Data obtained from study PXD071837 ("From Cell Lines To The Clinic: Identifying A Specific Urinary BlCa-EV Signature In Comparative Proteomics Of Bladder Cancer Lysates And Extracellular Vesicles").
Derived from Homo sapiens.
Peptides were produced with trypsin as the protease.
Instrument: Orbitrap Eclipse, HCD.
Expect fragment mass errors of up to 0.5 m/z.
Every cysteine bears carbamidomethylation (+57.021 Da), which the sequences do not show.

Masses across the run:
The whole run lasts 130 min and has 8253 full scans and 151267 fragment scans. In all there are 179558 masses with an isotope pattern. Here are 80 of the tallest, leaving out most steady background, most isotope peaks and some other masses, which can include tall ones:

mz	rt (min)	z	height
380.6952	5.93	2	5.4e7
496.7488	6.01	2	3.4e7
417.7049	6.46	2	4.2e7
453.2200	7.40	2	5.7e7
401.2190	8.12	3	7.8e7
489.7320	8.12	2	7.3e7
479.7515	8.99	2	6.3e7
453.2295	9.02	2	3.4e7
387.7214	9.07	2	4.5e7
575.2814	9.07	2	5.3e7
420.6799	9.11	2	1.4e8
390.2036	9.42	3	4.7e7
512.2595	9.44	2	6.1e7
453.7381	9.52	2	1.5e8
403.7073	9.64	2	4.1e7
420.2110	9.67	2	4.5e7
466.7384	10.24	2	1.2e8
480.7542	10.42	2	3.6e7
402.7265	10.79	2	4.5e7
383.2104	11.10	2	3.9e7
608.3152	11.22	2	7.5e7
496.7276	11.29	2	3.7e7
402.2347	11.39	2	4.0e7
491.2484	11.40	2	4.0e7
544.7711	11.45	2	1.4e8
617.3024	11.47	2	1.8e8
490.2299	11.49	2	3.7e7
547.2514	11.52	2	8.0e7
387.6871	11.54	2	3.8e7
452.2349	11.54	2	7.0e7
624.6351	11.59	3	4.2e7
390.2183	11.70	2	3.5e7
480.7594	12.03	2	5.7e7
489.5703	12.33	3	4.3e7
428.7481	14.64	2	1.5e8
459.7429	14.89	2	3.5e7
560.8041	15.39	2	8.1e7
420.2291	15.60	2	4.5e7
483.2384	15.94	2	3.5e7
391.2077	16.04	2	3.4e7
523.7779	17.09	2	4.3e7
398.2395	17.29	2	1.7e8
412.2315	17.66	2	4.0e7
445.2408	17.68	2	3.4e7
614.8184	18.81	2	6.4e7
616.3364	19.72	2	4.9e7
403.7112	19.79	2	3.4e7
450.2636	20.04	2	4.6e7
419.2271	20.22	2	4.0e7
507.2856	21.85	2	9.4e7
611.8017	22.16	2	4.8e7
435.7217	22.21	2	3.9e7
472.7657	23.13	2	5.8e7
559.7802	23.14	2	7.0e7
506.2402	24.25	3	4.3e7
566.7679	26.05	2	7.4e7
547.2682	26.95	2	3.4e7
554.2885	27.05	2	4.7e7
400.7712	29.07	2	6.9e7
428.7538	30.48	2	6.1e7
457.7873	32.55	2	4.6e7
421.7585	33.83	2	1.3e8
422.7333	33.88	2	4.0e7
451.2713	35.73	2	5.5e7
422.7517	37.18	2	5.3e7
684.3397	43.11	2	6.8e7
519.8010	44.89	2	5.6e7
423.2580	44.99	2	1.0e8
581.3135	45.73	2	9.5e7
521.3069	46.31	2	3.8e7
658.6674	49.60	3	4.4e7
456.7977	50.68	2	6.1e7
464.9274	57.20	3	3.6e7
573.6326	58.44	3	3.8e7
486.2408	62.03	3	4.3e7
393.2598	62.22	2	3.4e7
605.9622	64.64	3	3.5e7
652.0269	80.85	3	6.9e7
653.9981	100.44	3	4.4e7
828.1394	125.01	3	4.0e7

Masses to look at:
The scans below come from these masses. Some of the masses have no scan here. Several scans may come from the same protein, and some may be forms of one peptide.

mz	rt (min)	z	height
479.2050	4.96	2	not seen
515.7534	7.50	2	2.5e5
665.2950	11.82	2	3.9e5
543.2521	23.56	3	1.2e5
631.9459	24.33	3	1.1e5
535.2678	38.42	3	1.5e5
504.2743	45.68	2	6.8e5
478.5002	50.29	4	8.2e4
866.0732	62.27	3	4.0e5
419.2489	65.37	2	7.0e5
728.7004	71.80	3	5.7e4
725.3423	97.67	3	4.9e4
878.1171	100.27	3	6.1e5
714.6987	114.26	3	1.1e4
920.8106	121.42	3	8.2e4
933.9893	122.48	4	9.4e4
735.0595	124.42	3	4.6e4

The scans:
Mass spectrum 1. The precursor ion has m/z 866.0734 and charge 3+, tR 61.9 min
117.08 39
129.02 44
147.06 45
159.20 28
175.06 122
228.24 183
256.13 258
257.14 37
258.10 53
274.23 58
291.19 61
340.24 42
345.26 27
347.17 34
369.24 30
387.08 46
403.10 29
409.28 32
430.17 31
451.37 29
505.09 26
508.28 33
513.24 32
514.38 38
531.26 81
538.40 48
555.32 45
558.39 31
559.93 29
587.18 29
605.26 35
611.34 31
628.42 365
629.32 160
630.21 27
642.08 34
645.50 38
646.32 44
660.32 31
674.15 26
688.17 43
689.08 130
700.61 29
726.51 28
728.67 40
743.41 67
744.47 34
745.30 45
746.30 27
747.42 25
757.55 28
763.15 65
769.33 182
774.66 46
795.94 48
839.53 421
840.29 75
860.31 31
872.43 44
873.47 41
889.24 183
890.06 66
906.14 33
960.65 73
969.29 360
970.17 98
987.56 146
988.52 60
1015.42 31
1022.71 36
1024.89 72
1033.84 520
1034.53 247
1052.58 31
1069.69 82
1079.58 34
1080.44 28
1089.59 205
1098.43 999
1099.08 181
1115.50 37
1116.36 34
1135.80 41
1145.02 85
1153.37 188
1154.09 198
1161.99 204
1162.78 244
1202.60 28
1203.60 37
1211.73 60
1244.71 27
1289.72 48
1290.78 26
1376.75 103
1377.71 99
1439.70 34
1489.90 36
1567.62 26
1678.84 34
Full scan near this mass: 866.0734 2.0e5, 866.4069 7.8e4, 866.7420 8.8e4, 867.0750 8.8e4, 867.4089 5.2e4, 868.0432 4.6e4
Likeliest peptide: SSVQEECVSTISSSKDEDPLAATR [99%]
Marked peaks:
147.06 a2
175.06 b2 or y1
256.13 b3-H2O
274.23 b3
347.17 y3
513.24 b5-H2O
531.26 b5
558.39 y10(2+)
628.42 y6
629.32 y6 13C
660.32 b6
689.08 y13(2+) or b13-H2O(2+)
743.41 y7
744.47 y7 13C
795.94 y15(2+)
839.53 y16(2+)
872.43 y8
889.24 y17(2+)
969.29 y18(2+)
987.56 y9
1033.84 y19(2+) or b19(2+)
1098.43 y20(2+)
1161.99 y21(2+)
1289.72 y12
1290.78 y12 13C
1376.75 y13
1377.71 y13 13C
1489.90 y14

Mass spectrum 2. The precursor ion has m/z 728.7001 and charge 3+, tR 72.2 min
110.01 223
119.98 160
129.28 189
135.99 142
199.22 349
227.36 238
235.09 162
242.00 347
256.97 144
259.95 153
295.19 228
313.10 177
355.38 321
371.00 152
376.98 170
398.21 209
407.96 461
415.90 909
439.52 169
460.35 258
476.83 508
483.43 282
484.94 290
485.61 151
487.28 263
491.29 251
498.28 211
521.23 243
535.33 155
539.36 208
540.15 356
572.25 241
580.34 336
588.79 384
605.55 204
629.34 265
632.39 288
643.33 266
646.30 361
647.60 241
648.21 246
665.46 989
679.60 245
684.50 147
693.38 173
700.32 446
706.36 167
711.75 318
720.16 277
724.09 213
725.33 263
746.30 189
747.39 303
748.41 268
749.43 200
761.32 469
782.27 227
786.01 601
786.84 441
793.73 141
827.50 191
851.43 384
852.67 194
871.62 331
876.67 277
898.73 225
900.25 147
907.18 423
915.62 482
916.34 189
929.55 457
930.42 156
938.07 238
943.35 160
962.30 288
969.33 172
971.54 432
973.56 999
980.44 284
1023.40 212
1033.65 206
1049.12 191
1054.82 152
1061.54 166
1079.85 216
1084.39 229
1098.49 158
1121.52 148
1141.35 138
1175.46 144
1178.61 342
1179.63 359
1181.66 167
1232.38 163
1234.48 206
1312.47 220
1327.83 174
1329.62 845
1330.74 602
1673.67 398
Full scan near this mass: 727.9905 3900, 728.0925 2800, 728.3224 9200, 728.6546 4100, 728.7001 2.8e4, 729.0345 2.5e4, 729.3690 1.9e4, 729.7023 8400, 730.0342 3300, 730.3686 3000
Likeliest peptide: LLQQMLKPGSDPDEGDEALK [99%]
Marked peaks:
199.22 a2
227.36 b2
355.38 b3
460.35 y4
476.83 b8(2+)
483.43 b4
632.39 y6
665.46 y13(2+)
761.32 y7
786.01 y15(2+)
827.50 a7
851.43 y16(2+)
876.67 y8
915.62 y17(2+)
973.56 y9
1175.46 y11
1232.38 y12
1329.62 y13
1330.74 y13 13C

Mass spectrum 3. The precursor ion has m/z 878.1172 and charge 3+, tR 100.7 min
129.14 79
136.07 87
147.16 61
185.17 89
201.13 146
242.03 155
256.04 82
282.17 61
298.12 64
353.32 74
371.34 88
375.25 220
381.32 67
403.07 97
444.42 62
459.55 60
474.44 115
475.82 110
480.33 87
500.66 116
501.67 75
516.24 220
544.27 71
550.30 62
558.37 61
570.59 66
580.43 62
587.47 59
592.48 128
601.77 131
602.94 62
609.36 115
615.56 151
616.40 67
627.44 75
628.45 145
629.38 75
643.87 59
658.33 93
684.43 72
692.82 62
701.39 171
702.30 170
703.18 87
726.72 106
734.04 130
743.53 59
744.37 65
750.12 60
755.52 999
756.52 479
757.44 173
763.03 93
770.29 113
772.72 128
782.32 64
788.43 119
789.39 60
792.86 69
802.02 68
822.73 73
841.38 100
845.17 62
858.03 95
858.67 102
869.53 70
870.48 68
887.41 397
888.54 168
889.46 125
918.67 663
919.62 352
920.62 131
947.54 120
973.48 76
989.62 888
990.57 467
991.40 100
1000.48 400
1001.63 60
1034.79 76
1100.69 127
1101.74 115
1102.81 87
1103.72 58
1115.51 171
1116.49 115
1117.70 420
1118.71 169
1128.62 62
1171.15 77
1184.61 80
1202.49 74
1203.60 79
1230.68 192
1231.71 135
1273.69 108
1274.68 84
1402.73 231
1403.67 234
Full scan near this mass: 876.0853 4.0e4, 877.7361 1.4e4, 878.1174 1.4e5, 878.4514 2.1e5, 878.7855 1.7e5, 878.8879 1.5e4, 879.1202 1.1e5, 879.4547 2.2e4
Likeliest peptide: KEEENASVIDSAELQAYPALVVEK [99%]
Marked peaks:
129.14 y1-H2O
136.07 imm Y
147.16 y1
375.25 y3
444.42 b8(2+)
474.44 y4
516.24 b4
558.37 b10(2+)
587.47 y5
601.77 b11(2+)
628.45 b12-H2O(2+)
658.33 y6
692.82 b13-H2O(2+)
701.39 b6
755.52 y7
756.52 y7 13C
770.29 b7-H2O
788.43 b7
789.39 b7 13C
858.03 b16(2+)
869.53 b8-H2O
887.41 b8
888.54 b8 13C
918.67 y8
919.62 y8 13C
989.62 y9
990.57 y9 13C
1000.48 b9
1001.63 b9 13C
1100.69 y10-NH3
1115.51 b10
1116.49 b10 13C
1117.70 y10
1118.71 y10 13C
1184.61 b11-H2O
1202.49 b11
1230.68 y11
1231.71 y11 13C
1273.69 b12
1274.68 b12 13C
1402.73 b13
1403.67 b13 13C

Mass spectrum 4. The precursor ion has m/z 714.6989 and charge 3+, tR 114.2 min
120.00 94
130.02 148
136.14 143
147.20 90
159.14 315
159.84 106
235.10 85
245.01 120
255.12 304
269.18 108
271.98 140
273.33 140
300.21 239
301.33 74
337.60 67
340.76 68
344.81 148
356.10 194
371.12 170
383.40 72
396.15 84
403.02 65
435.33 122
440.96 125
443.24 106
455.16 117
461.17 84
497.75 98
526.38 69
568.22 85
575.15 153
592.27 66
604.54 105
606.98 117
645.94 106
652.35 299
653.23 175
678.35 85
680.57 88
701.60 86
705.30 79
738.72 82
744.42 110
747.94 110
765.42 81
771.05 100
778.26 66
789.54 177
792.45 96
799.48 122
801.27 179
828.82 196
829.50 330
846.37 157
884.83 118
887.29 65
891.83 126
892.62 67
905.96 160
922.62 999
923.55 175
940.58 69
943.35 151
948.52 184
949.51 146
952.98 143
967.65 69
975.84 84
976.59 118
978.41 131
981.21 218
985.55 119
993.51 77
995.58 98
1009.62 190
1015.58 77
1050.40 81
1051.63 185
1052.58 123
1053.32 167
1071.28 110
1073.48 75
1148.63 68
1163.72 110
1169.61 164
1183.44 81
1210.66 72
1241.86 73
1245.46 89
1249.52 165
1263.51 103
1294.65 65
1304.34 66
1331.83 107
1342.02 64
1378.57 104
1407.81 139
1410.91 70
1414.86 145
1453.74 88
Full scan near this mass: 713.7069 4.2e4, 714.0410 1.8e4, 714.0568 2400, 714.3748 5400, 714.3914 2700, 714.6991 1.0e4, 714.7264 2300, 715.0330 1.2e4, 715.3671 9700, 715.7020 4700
Likeliest peptide: WLGEGPTPHPFASLPFGFGK [99%]
Marked peaks:
120.00 imm F
147.20 y1
159.14 imm W
300.21 b2
383.40 y7(2+)
645.94 b12(2+)
652.35 y6
680.57 b13-H2O(2+)
701.60 y13(2+)
765.42 y7
828.82 y16(2+)
978.41 y19(2+)

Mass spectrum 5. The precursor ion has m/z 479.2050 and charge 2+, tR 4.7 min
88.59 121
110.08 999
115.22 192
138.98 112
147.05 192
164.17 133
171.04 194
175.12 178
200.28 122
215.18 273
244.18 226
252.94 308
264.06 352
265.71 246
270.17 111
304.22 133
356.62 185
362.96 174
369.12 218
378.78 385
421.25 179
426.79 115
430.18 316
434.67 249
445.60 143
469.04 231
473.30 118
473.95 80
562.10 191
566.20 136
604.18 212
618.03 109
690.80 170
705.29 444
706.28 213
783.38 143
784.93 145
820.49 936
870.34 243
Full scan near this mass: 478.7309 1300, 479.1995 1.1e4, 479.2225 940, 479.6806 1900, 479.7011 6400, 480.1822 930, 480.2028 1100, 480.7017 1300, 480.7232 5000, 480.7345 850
Likeliest peptide: HDSENAER [99%]
Marked peaks:
175.12 y1
252.94 b2
304.22 y2
469.04 b4
566.20 b5-NH3
618.03 y5
705.29 y6
706.28 y6 13C
783.38 b7
820.49 y7

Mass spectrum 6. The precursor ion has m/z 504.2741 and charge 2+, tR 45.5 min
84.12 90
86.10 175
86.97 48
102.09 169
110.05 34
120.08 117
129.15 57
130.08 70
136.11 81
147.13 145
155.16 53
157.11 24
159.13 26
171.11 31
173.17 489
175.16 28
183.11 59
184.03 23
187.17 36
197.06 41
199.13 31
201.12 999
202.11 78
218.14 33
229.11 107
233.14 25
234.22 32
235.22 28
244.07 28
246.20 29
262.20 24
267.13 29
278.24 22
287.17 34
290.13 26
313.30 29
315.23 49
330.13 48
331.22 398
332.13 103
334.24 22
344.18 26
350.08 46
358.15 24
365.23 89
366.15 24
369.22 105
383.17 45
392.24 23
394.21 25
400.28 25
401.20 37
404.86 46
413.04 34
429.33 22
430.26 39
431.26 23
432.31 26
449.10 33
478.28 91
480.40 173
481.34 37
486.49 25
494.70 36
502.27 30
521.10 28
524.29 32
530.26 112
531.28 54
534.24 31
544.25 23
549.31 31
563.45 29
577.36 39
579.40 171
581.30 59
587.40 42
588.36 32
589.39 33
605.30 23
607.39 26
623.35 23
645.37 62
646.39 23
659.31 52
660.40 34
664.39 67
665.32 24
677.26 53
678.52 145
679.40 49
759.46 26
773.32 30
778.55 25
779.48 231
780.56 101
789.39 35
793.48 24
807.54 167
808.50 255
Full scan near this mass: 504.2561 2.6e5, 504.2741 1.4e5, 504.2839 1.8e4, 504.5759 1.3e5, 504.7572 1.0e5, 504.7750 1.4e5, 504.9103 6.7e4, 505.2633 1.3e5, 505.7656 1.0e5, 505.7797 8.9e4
Likeliest peptide: DLTEAFLAK [99%]
Marked peaks:
86.10 imm L/I
120.08 imm F
129.15 y1-H2O
130.08 y1-NH3
147.13 y1
201.12 a2
218.14 y2
229.11 b2
330.13 b3
331.22 y3
478.28 y4
530.26 b5
549.31 y5
659.31 b6-H2O
677.26 b6
678.52 y6
679.40 y6 13C
779.48 y7
780.56 y7 13C

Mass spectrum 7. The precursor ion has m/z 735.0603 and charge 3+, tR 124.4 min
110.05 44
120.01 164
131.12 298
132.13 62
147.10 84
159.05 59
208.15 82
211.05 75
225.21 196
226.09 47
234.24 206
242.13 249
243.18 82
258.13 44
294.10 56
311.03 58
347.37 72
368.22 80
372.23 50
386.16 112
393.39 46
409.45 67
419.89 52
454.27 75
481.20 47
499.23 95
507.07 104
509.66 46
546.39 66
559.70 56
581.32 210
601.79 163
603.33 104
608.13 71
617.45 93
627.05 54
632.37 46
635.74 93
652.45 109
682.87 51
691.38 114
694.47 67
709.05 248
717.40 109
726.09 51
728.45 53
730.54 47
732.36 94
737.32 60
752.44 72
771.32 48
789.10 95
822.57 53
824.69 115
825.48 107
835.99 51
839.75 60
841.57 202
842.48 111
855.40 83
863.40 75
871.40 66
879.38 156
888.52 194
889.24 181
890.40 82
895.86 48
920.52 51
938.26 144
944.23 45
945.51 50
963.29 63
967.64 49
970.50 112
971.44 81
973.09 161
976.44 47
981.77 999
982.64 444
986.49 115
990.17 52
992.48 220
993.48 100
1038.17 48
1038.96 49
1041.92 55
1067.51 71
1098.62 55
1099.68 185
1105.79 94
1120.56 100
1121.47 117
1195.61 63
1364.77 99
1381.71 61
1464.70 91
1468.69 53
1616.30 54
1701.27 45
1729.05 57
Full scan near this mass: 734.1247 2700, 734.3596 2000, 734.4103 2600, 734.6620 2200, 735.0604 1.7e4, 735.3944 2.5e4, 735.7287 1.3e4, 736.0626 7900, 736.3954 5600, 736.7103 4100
Likeliest peptide: LQSVQALTEIQEFISFISK and a sodium ion in place of a proton (+21.982 Da), position not fixed by the fragments [90%]
Marked peaks:
120.01 imm F
147.10 y1
225.21 b2-NH3
234.24 y2
242.13 b2
581.32 y5
617.45 b11(2+)
694.47 y6
732.36 y12(2+)
789.10 y13(2+)
824.69 y14(2+)
841.57 y7 or b8
855.40 b15(2+)
888.52 y15(2+)
938.26 y16(2+)
970.50 y8
971.44 y8 13C
981.77 y17(2+)
992.48 b9
993.48 b9 13C
1098.62 y9

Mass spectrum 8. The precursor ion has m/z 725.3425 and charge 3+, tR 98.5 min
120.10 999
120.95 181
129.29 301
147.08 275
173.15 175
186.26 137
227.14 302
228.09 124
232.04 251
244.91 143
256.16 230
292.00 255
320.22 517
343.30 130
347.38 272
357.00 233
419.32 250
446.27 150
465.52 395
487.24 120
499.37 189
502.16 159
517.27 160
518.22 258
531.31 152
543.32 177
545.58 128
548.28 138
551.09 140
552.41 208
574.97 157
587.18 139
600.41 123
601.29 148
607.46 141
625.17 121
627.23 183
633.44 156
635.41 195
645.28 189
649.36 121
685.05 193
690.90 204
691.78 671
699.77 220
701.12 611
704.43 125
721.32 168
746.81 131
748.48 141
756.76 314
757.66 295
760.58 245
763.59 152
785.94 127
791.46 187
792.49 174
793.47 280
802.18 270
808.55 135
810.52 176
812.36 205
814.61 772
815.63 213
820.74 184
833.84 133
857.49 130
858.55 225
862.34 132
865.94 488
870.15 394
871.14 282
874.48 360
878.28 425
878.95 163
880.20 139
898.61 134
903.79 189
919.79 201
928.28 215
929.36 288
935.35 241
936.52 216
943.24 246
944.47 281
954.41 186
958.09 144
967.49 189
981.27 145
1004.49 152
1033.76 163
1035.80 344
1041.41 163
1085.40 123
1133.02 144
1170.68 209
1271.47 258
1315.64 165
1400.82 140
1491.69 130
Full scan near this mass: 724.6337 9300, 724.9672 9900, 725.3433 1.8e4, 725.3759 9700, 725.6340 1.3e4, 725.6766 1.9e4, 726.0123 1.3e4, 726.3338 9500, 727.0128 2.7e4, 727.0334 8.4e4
Likeliest peptide: DGFVQDIQNDIHASSSLN(deam)GR [99%]
Marked peaks:
120.10 imm F
173.15 b2
232.04 y2
320.22 b3
419.32 b4
465.52 y9(2+)
645.28 b6-NH3
691.78 b12(2+)
721.32 y7
756.76 y14(2+)
814.61 y15(2+) or b15(2+)
878.28 y16(2+)
928.28 y17(2+)
929.36 y9
1271.47 y12

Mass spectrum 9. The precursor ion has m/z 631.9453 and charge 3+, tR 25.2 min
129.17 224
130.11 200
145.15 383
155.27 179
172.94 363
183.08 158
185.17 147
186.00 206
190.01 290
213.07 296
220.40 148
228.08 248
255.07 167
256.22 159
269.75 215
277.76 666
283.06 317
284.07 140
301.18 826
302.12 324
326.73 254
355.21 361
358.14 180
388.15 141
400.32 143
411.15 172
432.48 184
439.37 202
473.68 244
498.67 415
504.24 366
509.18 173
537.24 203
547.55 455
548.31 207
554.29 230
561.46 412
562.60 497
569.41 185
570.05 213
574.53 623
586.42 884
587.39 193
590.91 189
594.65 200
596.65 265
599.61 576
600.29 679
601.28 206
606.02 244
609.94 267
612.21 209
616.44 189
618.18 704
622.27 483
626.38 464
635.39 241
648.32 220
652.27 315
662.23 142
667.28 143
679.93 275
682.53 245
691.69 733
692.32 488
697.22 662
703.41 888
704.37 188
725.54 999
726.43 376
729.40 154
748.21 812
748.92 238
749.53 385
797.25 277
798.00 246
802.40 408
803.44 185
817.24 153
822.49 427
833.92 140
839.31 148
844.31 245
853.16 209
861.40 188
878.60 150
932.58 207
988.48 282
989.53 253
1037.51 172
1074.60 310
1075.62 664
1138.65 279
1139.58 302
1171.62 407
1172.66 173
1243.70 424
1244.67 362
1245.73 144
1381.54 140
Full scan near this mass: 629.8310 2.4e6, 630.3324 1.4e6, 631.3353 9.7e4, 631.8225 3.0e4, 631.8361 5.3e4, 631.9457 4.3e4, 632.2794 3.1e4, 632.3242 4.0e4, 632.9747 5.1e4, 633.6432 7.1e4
Likeliest peptide: HYPNEDAPKSGTSCSSR picked at isotope +1 [95%]
Marked peaks:
255.07 y4(2+)
301.18 b2
509.18 y4
569.41 y11(2+)
691.69 y13(2+)
697.22 y6
748.21 y14(2+)
797.25 y15(2+)
878.60 y16(2+)
1139.58 b10
1381.54 y13

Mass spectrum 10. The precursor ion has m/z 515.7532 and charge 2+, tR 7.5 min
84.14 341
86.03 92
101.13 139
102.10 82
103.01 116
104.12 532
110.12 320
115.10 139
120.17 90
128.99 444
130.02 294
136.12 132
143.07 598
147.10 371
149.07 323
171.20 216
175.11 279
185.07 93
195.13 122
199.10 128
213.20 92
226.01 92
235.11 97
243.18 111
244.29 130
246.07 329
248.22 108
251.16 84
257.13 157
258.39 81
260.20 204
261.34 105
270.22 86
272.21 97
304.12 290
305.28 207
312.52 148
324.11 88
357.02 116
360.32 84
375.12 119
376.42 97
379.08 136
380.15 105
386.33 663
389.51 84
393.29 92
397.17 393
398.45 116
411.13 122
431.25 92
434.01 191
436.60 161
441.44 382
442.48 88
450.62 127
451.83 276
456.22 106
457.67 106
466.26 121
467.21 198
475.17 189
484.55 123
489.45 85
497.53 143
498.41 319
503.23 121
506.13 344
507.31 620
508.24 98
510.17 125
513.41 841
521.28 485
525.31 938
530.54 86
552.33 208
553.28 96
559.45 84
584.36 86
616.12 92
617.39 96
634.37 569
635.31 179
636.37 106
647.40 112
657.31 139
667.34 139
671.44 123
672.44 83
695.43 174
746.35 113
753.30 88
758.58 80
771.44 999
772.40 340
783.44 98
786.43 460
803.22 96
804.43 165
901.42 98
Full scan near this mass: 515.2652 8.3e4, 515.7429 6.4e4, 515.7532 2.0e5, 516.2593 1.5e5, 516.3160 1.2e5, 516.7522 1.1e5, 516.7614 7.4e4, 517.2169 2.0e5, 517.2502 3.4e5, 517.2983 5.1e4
Likeliest peptide: MQHLSEGTK [99%]
Marked peaks:
86.03 imm L/I
110.12 imm H
147.10 y1
243.18 b2-NH3
248.22 y2
260.20 b2
379.08 b3-H2O
386.33 y7(2+)
397.17 b3
503.23 y5-H2O
521.28 y5
634.37 y6
635.31 y6 13C
771.44 y7
772.40 y7 13C
783.44 b7

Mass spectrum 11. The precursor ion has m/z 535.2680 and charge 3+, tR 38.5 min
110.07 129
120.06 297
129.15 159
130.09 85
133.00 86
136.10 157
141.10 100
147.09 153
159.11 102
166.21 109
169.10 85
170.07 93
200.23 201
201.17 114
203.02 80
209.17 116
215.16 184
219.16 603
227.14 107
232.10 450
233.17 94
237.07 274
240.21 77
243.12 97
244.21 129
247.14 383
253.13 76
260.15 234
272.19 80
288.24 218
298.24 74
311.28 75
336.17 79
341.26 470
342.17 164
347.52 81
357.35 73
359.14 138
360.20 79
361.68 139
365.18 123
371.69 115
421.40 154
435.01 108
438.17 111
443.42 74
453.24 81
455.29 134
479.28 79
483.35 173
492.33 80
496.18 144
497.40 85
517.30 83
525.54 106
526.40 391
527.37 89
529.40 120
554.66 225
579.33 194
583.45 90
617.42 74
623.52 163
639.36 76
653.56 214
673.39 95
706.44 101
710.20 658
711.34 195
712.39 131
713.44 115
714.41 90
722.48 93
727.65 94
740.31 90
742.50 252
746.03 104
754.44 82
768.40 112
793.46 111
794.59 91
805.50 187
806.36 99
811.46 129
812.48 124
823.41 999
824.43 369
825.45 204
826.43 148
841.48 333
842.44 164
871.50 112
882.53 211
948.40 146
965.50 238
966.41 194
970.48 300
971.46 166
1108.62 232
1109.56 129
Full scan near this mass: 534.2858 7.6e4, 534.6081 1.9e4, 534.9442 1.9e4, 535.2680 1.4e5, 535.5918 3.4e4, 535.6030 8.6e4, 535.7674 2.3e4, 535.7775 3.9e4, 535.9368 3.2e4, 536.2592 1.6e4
Likeliest peptide: CVVHPEAGDLANPPK [99%]
Marked peaks:
110.07 imm H
129.15 y1-H2O
147.09 y1
232.10 a2
244.21 y2
260.15 b2
341.26 y3
359.14 b3
361.68 b6(2+)
455.29 y4
479.28 b4-NH3
483.35 b9(2+)
526.40 y5
527.37 y5 13C
623.52 y12(2+) or b12-H2O(2+)
639.36 y6
722.48 y14(2+) or b6
754.44 y7
793.46 b7
811.46 y8
882.53 y9
965.50 b9
1108.62 y11
1109.56 y11 13C

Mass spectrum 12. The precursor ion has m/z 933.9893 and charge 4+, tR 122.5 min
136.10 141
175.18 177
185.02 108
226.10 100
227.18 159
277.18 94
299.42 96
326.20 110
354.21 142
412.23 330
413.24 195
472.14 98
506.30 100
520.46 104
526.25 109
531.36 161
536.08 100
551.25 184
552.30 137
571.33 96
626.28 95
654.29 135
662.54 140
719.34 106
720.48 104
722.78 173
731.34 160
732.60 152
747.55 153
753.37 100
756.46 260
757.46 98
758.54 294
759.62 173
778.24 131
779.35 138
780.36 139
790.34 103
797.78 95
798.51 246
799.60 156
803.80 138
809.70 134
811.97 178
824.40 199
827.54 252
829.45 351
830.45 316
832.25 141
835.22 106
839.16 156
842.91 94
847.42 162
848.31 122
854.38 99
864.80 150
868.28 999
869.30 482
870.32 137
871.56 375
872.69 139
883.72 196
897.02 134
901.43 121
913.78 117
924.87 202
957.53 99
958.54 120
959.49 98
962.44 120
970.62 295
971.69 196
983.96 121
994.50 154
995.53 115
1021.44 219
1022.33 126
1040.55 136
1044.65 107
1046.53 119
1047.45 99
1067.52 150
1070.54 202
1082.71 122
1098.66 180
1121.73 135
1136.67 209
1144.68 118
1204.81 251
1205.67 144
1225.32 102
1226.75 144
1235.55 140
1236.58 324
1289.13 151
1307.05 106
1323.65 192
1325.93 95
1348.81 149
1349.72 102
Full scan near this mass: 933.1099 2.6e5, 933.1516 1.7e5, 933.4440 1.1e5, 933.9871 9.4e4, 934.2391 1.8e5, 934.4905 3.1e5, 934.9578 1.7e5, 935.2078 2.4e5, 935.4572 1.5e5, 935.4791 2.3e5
Likeliest peptide: FMPEPNLPPLVLYDATSLPAGADPQQVINIDQIR [90%]
Marked peaks:
136.10 imm Y
175.18 y1
531.36 y4
662.54 y11(2+)
758.54 y6
759.62 y6 13C
829.45 b7
868.28 y16(2+)
871.56 y7
872.69 y7 13C
970.62 y8
971.69 y8 13C
1098.66 y9
1136.67 b10
1226.75 y10
1323.65 y11
1348.81 b12
1349.72 b12 13C

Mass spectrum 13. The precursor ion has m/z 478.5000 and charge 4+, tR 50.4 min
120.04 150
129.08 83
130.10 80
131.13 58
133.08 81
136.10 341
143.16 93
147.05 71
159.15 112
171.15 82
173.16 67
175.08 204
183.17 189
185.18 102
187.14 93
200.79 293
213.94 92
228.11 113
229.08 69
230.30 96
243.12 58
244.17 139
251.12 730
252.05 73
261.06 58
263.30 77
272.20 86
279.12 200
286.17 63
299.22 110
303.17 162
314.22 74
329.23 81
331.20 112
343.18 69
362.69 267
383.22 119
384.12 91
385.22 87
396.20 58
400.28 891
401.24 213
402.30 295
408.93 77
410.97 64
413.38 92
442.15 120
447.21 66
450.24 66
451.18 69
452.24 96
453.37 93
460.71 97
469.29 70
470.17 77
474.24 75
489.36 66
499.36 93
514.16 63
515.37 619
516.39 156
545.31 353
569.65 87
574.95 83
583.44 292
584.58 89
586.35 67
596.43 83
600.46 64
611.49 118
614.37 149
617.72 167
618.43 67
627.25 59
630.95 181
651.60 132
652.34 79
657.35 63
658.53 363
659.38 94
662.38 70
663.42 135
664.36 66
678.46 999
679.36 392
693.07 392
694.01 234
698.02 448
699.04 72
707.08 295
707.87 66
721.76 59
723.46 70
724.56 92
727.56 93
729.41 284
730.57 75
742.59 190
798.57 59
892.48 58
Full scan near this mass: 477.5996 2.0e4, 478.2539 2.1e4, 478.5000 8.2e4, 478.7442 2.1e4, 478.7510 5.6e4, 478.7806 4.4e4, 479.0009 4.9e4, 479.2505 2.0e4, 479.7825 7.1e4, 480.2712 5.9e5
Likeliest peptide: IRDNWNRPICSVPGAR [99%]
Marked peaks:
159.15 imm W
175.08 y1
200.79 y4(2+)
228.11 y2-H2O
286.17 y3-NH3
303.17 y3
400.28 y4
401.24 y4 13C
499.36 y5 or b4
583.44 b9(2+)
586.35 y6
663.42 b10(2+)
698.02 b11-H2O(2+) or y12-H2O(2+)
707.08 y12(2+) or b11(2+)

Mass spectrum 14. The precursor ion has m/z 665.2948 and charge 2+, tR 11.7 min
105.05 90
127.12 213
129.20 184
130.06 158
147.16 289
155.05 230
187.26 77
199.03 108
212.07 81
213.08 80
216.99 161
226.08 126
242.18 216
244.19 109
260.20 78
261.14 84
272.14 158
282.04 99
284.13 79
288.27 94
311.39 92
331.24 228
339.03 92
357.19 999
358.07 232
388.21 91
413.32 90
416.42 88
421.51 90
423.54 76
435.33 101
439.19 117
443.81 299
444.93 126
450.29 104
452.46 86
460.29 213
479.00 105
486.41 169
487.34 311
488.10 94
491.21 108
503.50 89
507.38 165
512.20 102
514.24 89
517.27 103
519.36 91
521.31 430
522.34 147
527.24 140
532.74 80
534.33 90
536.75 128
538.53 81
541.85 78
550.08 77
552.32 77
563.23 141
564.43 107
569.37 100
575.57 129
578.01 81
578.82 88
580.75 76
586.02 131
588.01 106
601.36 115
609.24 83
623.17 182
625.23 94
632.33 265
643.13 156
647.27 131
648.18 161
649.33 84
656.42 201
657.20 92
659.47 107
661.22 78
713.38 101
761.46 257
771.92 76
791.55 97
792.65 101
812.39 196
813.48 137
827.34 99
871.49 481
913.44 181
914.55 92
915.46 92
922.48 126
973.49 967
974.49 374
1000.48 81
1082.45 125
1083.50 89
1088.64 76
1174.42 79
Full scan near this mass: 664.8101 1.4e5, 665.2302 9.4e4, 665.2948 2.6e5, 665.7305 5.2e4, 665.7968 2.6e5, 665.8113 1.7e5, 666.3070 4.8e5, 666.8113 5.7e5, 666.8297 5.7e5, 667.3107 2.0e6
Compared with scan 2, the neutral mass is about 854.50 Da lighter. Recurring here: that scan's y4, y6, y7 and y9.
Likeliest peptide: PGSDPDEGDEALK [99%]
Marked peaks:
127.12 a2
147.16 y1
155.05 b2
242.18 b3
260.20 y2
331.24 y3
357.19 b4
358.07 b4 13C
460.29 y4
487.34 y9(2+)
552.32 b6-NH3
632.33 y6
656.42 parent-H2O(2+)
761.46 y7
973.49 y9
974.49 y9 13C
1088.64 y10

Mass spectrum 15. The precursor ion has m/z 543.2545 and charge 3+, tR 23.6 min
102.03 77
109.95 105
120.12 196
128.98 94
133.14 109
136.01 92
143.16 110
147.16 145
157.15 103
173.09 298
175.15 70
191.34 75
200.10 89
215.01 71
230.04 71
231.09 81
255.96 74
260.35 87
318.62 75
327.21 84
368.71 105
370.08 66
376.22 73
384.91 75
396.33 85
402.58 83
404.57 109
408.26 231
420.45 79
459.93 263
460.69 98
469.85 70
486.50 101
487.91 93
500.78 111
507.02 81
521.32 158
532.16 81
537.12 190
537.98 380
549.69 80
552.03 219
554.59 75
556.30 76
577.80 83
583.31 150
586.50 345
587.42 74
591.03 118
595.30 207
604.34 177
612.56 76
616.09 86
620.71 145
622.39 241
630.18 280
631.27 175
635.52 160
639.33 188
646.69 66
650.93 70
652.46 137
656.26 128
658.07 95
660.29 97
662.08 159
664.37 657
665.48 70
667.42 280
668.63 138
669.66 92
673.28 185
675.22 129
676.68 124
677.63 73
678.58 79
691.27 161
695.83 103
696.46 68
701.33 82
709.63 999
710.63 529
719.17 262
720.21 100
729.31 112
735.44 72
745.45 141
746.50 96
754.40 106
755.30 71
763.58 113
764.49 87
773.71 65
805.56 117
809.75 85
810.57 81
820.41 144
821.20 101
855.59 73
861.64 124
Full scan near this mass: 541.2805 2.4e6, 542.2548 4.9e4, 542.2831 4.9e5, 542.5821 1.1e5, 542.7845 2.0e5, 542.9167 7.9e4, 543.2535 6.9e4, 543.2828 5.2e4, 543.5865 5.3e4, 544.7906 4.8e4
Relative to scan 1, the neutral mass is about 968.46 Da lighter. The peaks in common include that scan's b6. Shifted by that mass: that scan's y13 to 408.26 (y4 here), y14 to 521.32 (y5 here).
Likeliest peptide: SSVQEECVSTISSSK [99%]
Marked peaks:
147.16 y1
157.15 b2-H2O
175.15 b2
408.26 y4
521.32 y5
622.39 y6
660.29 b6
709.63 y7
710.63 y7 13C
820.41 b7

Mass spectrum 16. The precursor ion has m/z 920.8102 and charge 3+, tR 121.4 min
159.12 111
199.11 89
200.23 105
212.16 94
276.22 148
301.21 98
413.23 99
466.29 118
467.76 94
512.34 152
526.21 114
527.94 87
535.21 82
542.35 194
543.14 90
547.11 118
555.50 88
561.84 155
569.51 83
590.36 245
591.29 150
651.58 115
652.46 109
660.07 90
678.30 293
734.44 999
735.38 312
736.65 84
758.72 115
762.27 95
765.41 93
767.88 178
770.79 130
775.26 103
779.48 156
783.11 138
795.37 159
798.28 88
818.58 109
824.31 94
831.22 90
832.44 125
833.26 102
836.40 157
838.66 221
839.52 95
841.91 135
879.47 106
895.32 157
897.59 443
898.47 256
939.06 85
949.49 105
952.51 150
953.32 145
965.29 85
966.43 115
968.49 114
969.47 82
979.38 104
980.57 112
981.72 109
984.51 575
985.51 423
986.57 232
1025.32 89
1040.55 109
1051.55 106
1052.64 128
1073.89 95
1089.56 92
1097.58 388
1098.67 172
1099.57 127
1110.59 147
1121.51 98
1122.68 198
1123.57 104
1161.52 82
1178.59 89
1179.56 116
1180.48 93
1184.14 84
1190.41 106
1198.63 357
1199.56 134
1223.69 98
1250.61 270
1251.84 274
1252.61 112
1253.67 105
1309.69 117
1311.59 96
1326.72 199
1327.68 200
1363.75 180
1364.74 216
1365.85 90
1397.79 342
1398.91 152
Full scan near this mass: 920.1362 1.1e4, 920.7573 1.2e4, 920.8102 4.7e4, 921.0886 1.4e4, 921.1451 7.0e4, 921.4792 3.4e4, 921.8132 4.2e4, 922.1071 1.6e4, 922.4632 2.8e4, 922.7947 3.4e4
Likeliest peptide: THVNLLCGGVAGAIAQTISYPFDVTR [99%]
Marked peaks:
276.22 y2
561.84 b11(2+)
590.36 b12(2+)
734.44 y6
735.38 y6 13C
832.44 b17(2+)
879.47 y7-H2O
897.59 y7
898.47 y7 13C
952.51 b9
984.51 y8
985.51 y8 13C
1051.55 b10
1097.58 y9
1122.68 b11
1123.57 b11 13C
1179.56 b12
1180.48 b12 13C
1198.63 y10
1199.56 y10 13C
1250.61 b13
1309.69 y11-NH3
1326.72 y11
1327.68 y11 13C
1363.75 b14
1397.79 y12
1398.91 y12 13C

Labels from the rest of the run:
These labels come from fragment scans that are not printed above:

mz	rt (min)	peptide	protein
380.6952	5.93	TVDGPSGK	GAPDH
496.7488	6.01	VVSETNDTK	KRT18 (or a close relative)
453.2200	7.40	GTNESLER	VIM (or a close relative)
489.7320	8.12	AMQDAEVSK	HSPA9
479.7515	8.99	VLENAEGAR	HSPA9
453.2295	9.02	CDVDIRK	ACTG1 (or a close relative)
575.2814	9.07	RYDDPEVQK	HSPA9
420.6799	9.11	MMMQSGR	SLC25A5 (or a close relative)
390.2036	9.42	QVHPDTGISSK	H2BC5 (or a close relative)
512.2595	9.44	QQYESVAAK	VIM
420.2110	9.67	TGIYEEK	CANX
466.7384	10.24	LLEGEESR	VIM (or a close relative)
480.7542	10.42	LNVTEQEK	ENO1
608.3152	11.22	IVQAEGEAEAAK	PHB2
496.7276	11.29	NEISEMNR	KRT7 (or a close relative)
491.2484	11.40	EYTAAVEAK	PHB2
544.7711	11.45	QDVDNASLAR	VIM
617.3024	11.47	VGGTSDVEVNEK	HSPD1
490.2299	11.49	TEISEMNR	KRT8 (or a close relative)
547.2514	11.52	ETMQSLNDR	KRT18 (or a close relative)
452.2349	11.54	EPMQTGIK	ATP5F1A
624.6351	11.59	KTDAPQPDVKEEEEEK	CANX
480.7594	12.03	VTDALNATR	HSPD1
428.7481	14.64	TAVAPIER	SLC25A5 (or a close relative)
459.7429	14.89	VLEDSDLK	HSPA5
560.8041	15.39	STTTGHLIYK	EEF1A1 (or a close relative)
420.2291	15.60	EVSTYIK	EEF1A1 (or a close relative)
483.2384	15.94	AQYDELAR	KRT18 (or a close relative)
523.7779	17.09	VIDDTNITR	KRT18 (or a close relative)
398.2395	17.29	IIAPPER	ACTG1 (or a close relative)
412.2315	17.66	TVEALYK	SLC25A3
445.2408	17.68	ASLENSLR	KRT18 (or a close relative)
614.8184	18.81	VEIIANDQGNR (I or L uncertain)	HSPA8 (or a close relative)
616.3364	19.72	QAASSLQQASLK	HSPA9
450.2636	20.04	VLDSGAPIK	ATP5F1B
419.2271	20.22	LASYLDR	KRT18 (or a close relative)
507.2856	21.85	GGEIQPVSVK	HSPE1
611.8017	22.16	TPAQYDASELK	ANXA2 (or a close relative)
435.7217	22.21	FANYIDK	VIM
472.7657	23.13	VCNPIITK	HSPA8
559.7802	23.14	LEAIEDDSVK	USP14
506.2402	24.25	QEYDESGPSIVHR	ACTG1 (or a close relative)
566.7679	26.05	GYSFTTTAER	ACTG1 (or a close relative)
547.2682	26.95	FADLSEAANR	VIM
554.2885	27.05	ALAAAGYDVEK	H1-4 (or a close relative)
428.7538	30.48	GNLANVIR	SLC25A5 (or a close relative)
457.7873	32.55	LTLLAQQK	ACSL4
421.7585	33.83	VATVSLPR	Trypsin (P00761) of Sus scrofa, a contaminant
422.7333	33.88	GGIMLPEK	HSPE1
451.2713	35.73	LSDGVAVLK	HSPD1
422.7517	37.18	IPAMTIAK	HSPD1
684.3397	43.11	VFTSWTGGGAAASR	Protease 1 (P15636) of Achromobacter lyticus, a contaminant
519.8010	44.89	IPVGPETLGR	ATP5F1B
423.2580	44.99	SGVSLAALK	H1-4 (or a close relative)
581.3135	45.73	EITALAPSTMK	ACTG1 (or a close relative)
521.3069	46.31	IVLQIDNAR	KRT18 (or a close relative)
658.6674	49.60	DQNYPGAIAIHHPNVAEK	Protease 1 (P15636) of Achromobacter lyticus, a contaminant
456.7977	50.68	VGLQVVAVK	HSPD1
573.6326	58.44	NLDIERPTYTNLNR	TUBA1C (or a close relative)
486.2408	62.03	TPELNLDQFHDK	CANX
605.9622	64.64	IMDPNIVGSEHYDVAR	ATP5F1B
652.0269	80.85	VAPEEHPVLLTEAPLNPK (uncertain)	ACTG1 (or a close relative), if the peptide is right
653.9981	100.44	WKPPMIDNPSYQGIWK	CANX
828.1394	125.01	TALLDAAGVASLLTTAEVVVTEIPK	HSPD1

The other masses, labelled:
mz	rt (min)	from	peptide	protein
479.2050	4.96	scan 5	HDSENAER	ITPR2 (or a close relative)
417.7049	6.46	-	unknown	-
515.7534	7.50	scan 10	MQHLSEGTK	ACBD5
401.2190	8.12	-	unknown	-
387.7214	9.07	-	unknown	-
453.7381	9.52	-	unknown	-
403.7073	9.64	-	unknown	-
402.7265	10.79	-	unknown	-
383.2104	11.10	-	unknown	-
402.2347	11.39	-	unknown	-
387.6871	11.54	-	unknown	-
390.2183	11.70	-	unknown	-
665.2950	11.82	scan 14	PGSDPDEGDEALK	ITPR2
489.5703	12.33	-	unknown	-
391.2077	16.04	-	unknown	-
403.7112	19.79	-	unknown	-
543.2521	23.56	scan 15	SSVQEECVSTISSSK	TRMT10C
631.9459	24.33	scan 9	HYPNEDAPKSGTSCSSR picked at isotope +1	PHTF2
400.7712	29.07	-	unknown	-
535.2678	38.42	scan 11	CVVHPEAGDLANPPK	ITPR2
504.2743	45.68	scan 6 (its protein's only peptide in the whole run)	DLTEAFLAK	CYP2D7 (rests on one peptide)
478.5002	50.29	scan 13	IRDNWNRPICSVPGAR	SPTLC2
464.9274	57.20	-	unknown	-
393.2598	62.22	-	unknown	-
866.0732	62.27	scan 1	SSVQEECVSTISSSKDEDPLAATR	TRMT10C
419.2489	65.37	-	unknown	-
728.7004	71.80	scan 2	LLQQMLKPGSDPDEGDEALK	ITPR2
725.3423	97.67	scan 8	DGFVQDIQNDIHASSSLN(deam)GR	ACBD5
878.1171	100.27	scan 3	KEEENASVIDSAELQAYPALVVEK	PRKDC
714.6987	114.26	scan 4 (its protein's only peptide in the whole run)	WLGEGPTPHPFASLPFGFGK	CYP27B1 (rests on one peptide)
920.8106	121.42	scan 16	THVNLLCGGVAGAIAQTISYPFDVTR	SLC25A16
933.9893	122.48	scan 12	FMPEPNLPPLVLYDATSLPAGADPQQVINIDQIR	GATB
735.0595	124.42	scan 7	LQSVQALTEIQEFISFISK plus a sodium ion in place of a proton (+21.982 Da), site not determined	PRKDC

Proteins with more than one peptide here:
- Scans 1 and 15: 2 peptides of tRNA methyltransferase 10 homolog C (TRMT10C, Q7L0Y3). These scans cover residues 72-95 of its 403 residues.
- Scans 2, 5, 11 and 14: 4 peptides of Inositol 1,4,5-trisphosphate-gated calcium channel ITPR2 (ITPR2, Q14571). These scans cover residues 37-51, 2056-2063 and 2121-2140 of its 2701 residues. 1 of the peptides could also come from a close relative.
- Scans 3 and 7: 2 peptides of DNA-dependent protein kinase catalytic subunit (PRKDC, P78527). These scans cover residues 3129-3147 and 3426-3449 of its 4128 residues.
- Scans 8 and 10: 2 peptides of Acyl-CoA-binding domain-containing protein 5 (ACBD5, Q5T8D3). These scans cover residues 242-261 and 414-422 of its 534 residues.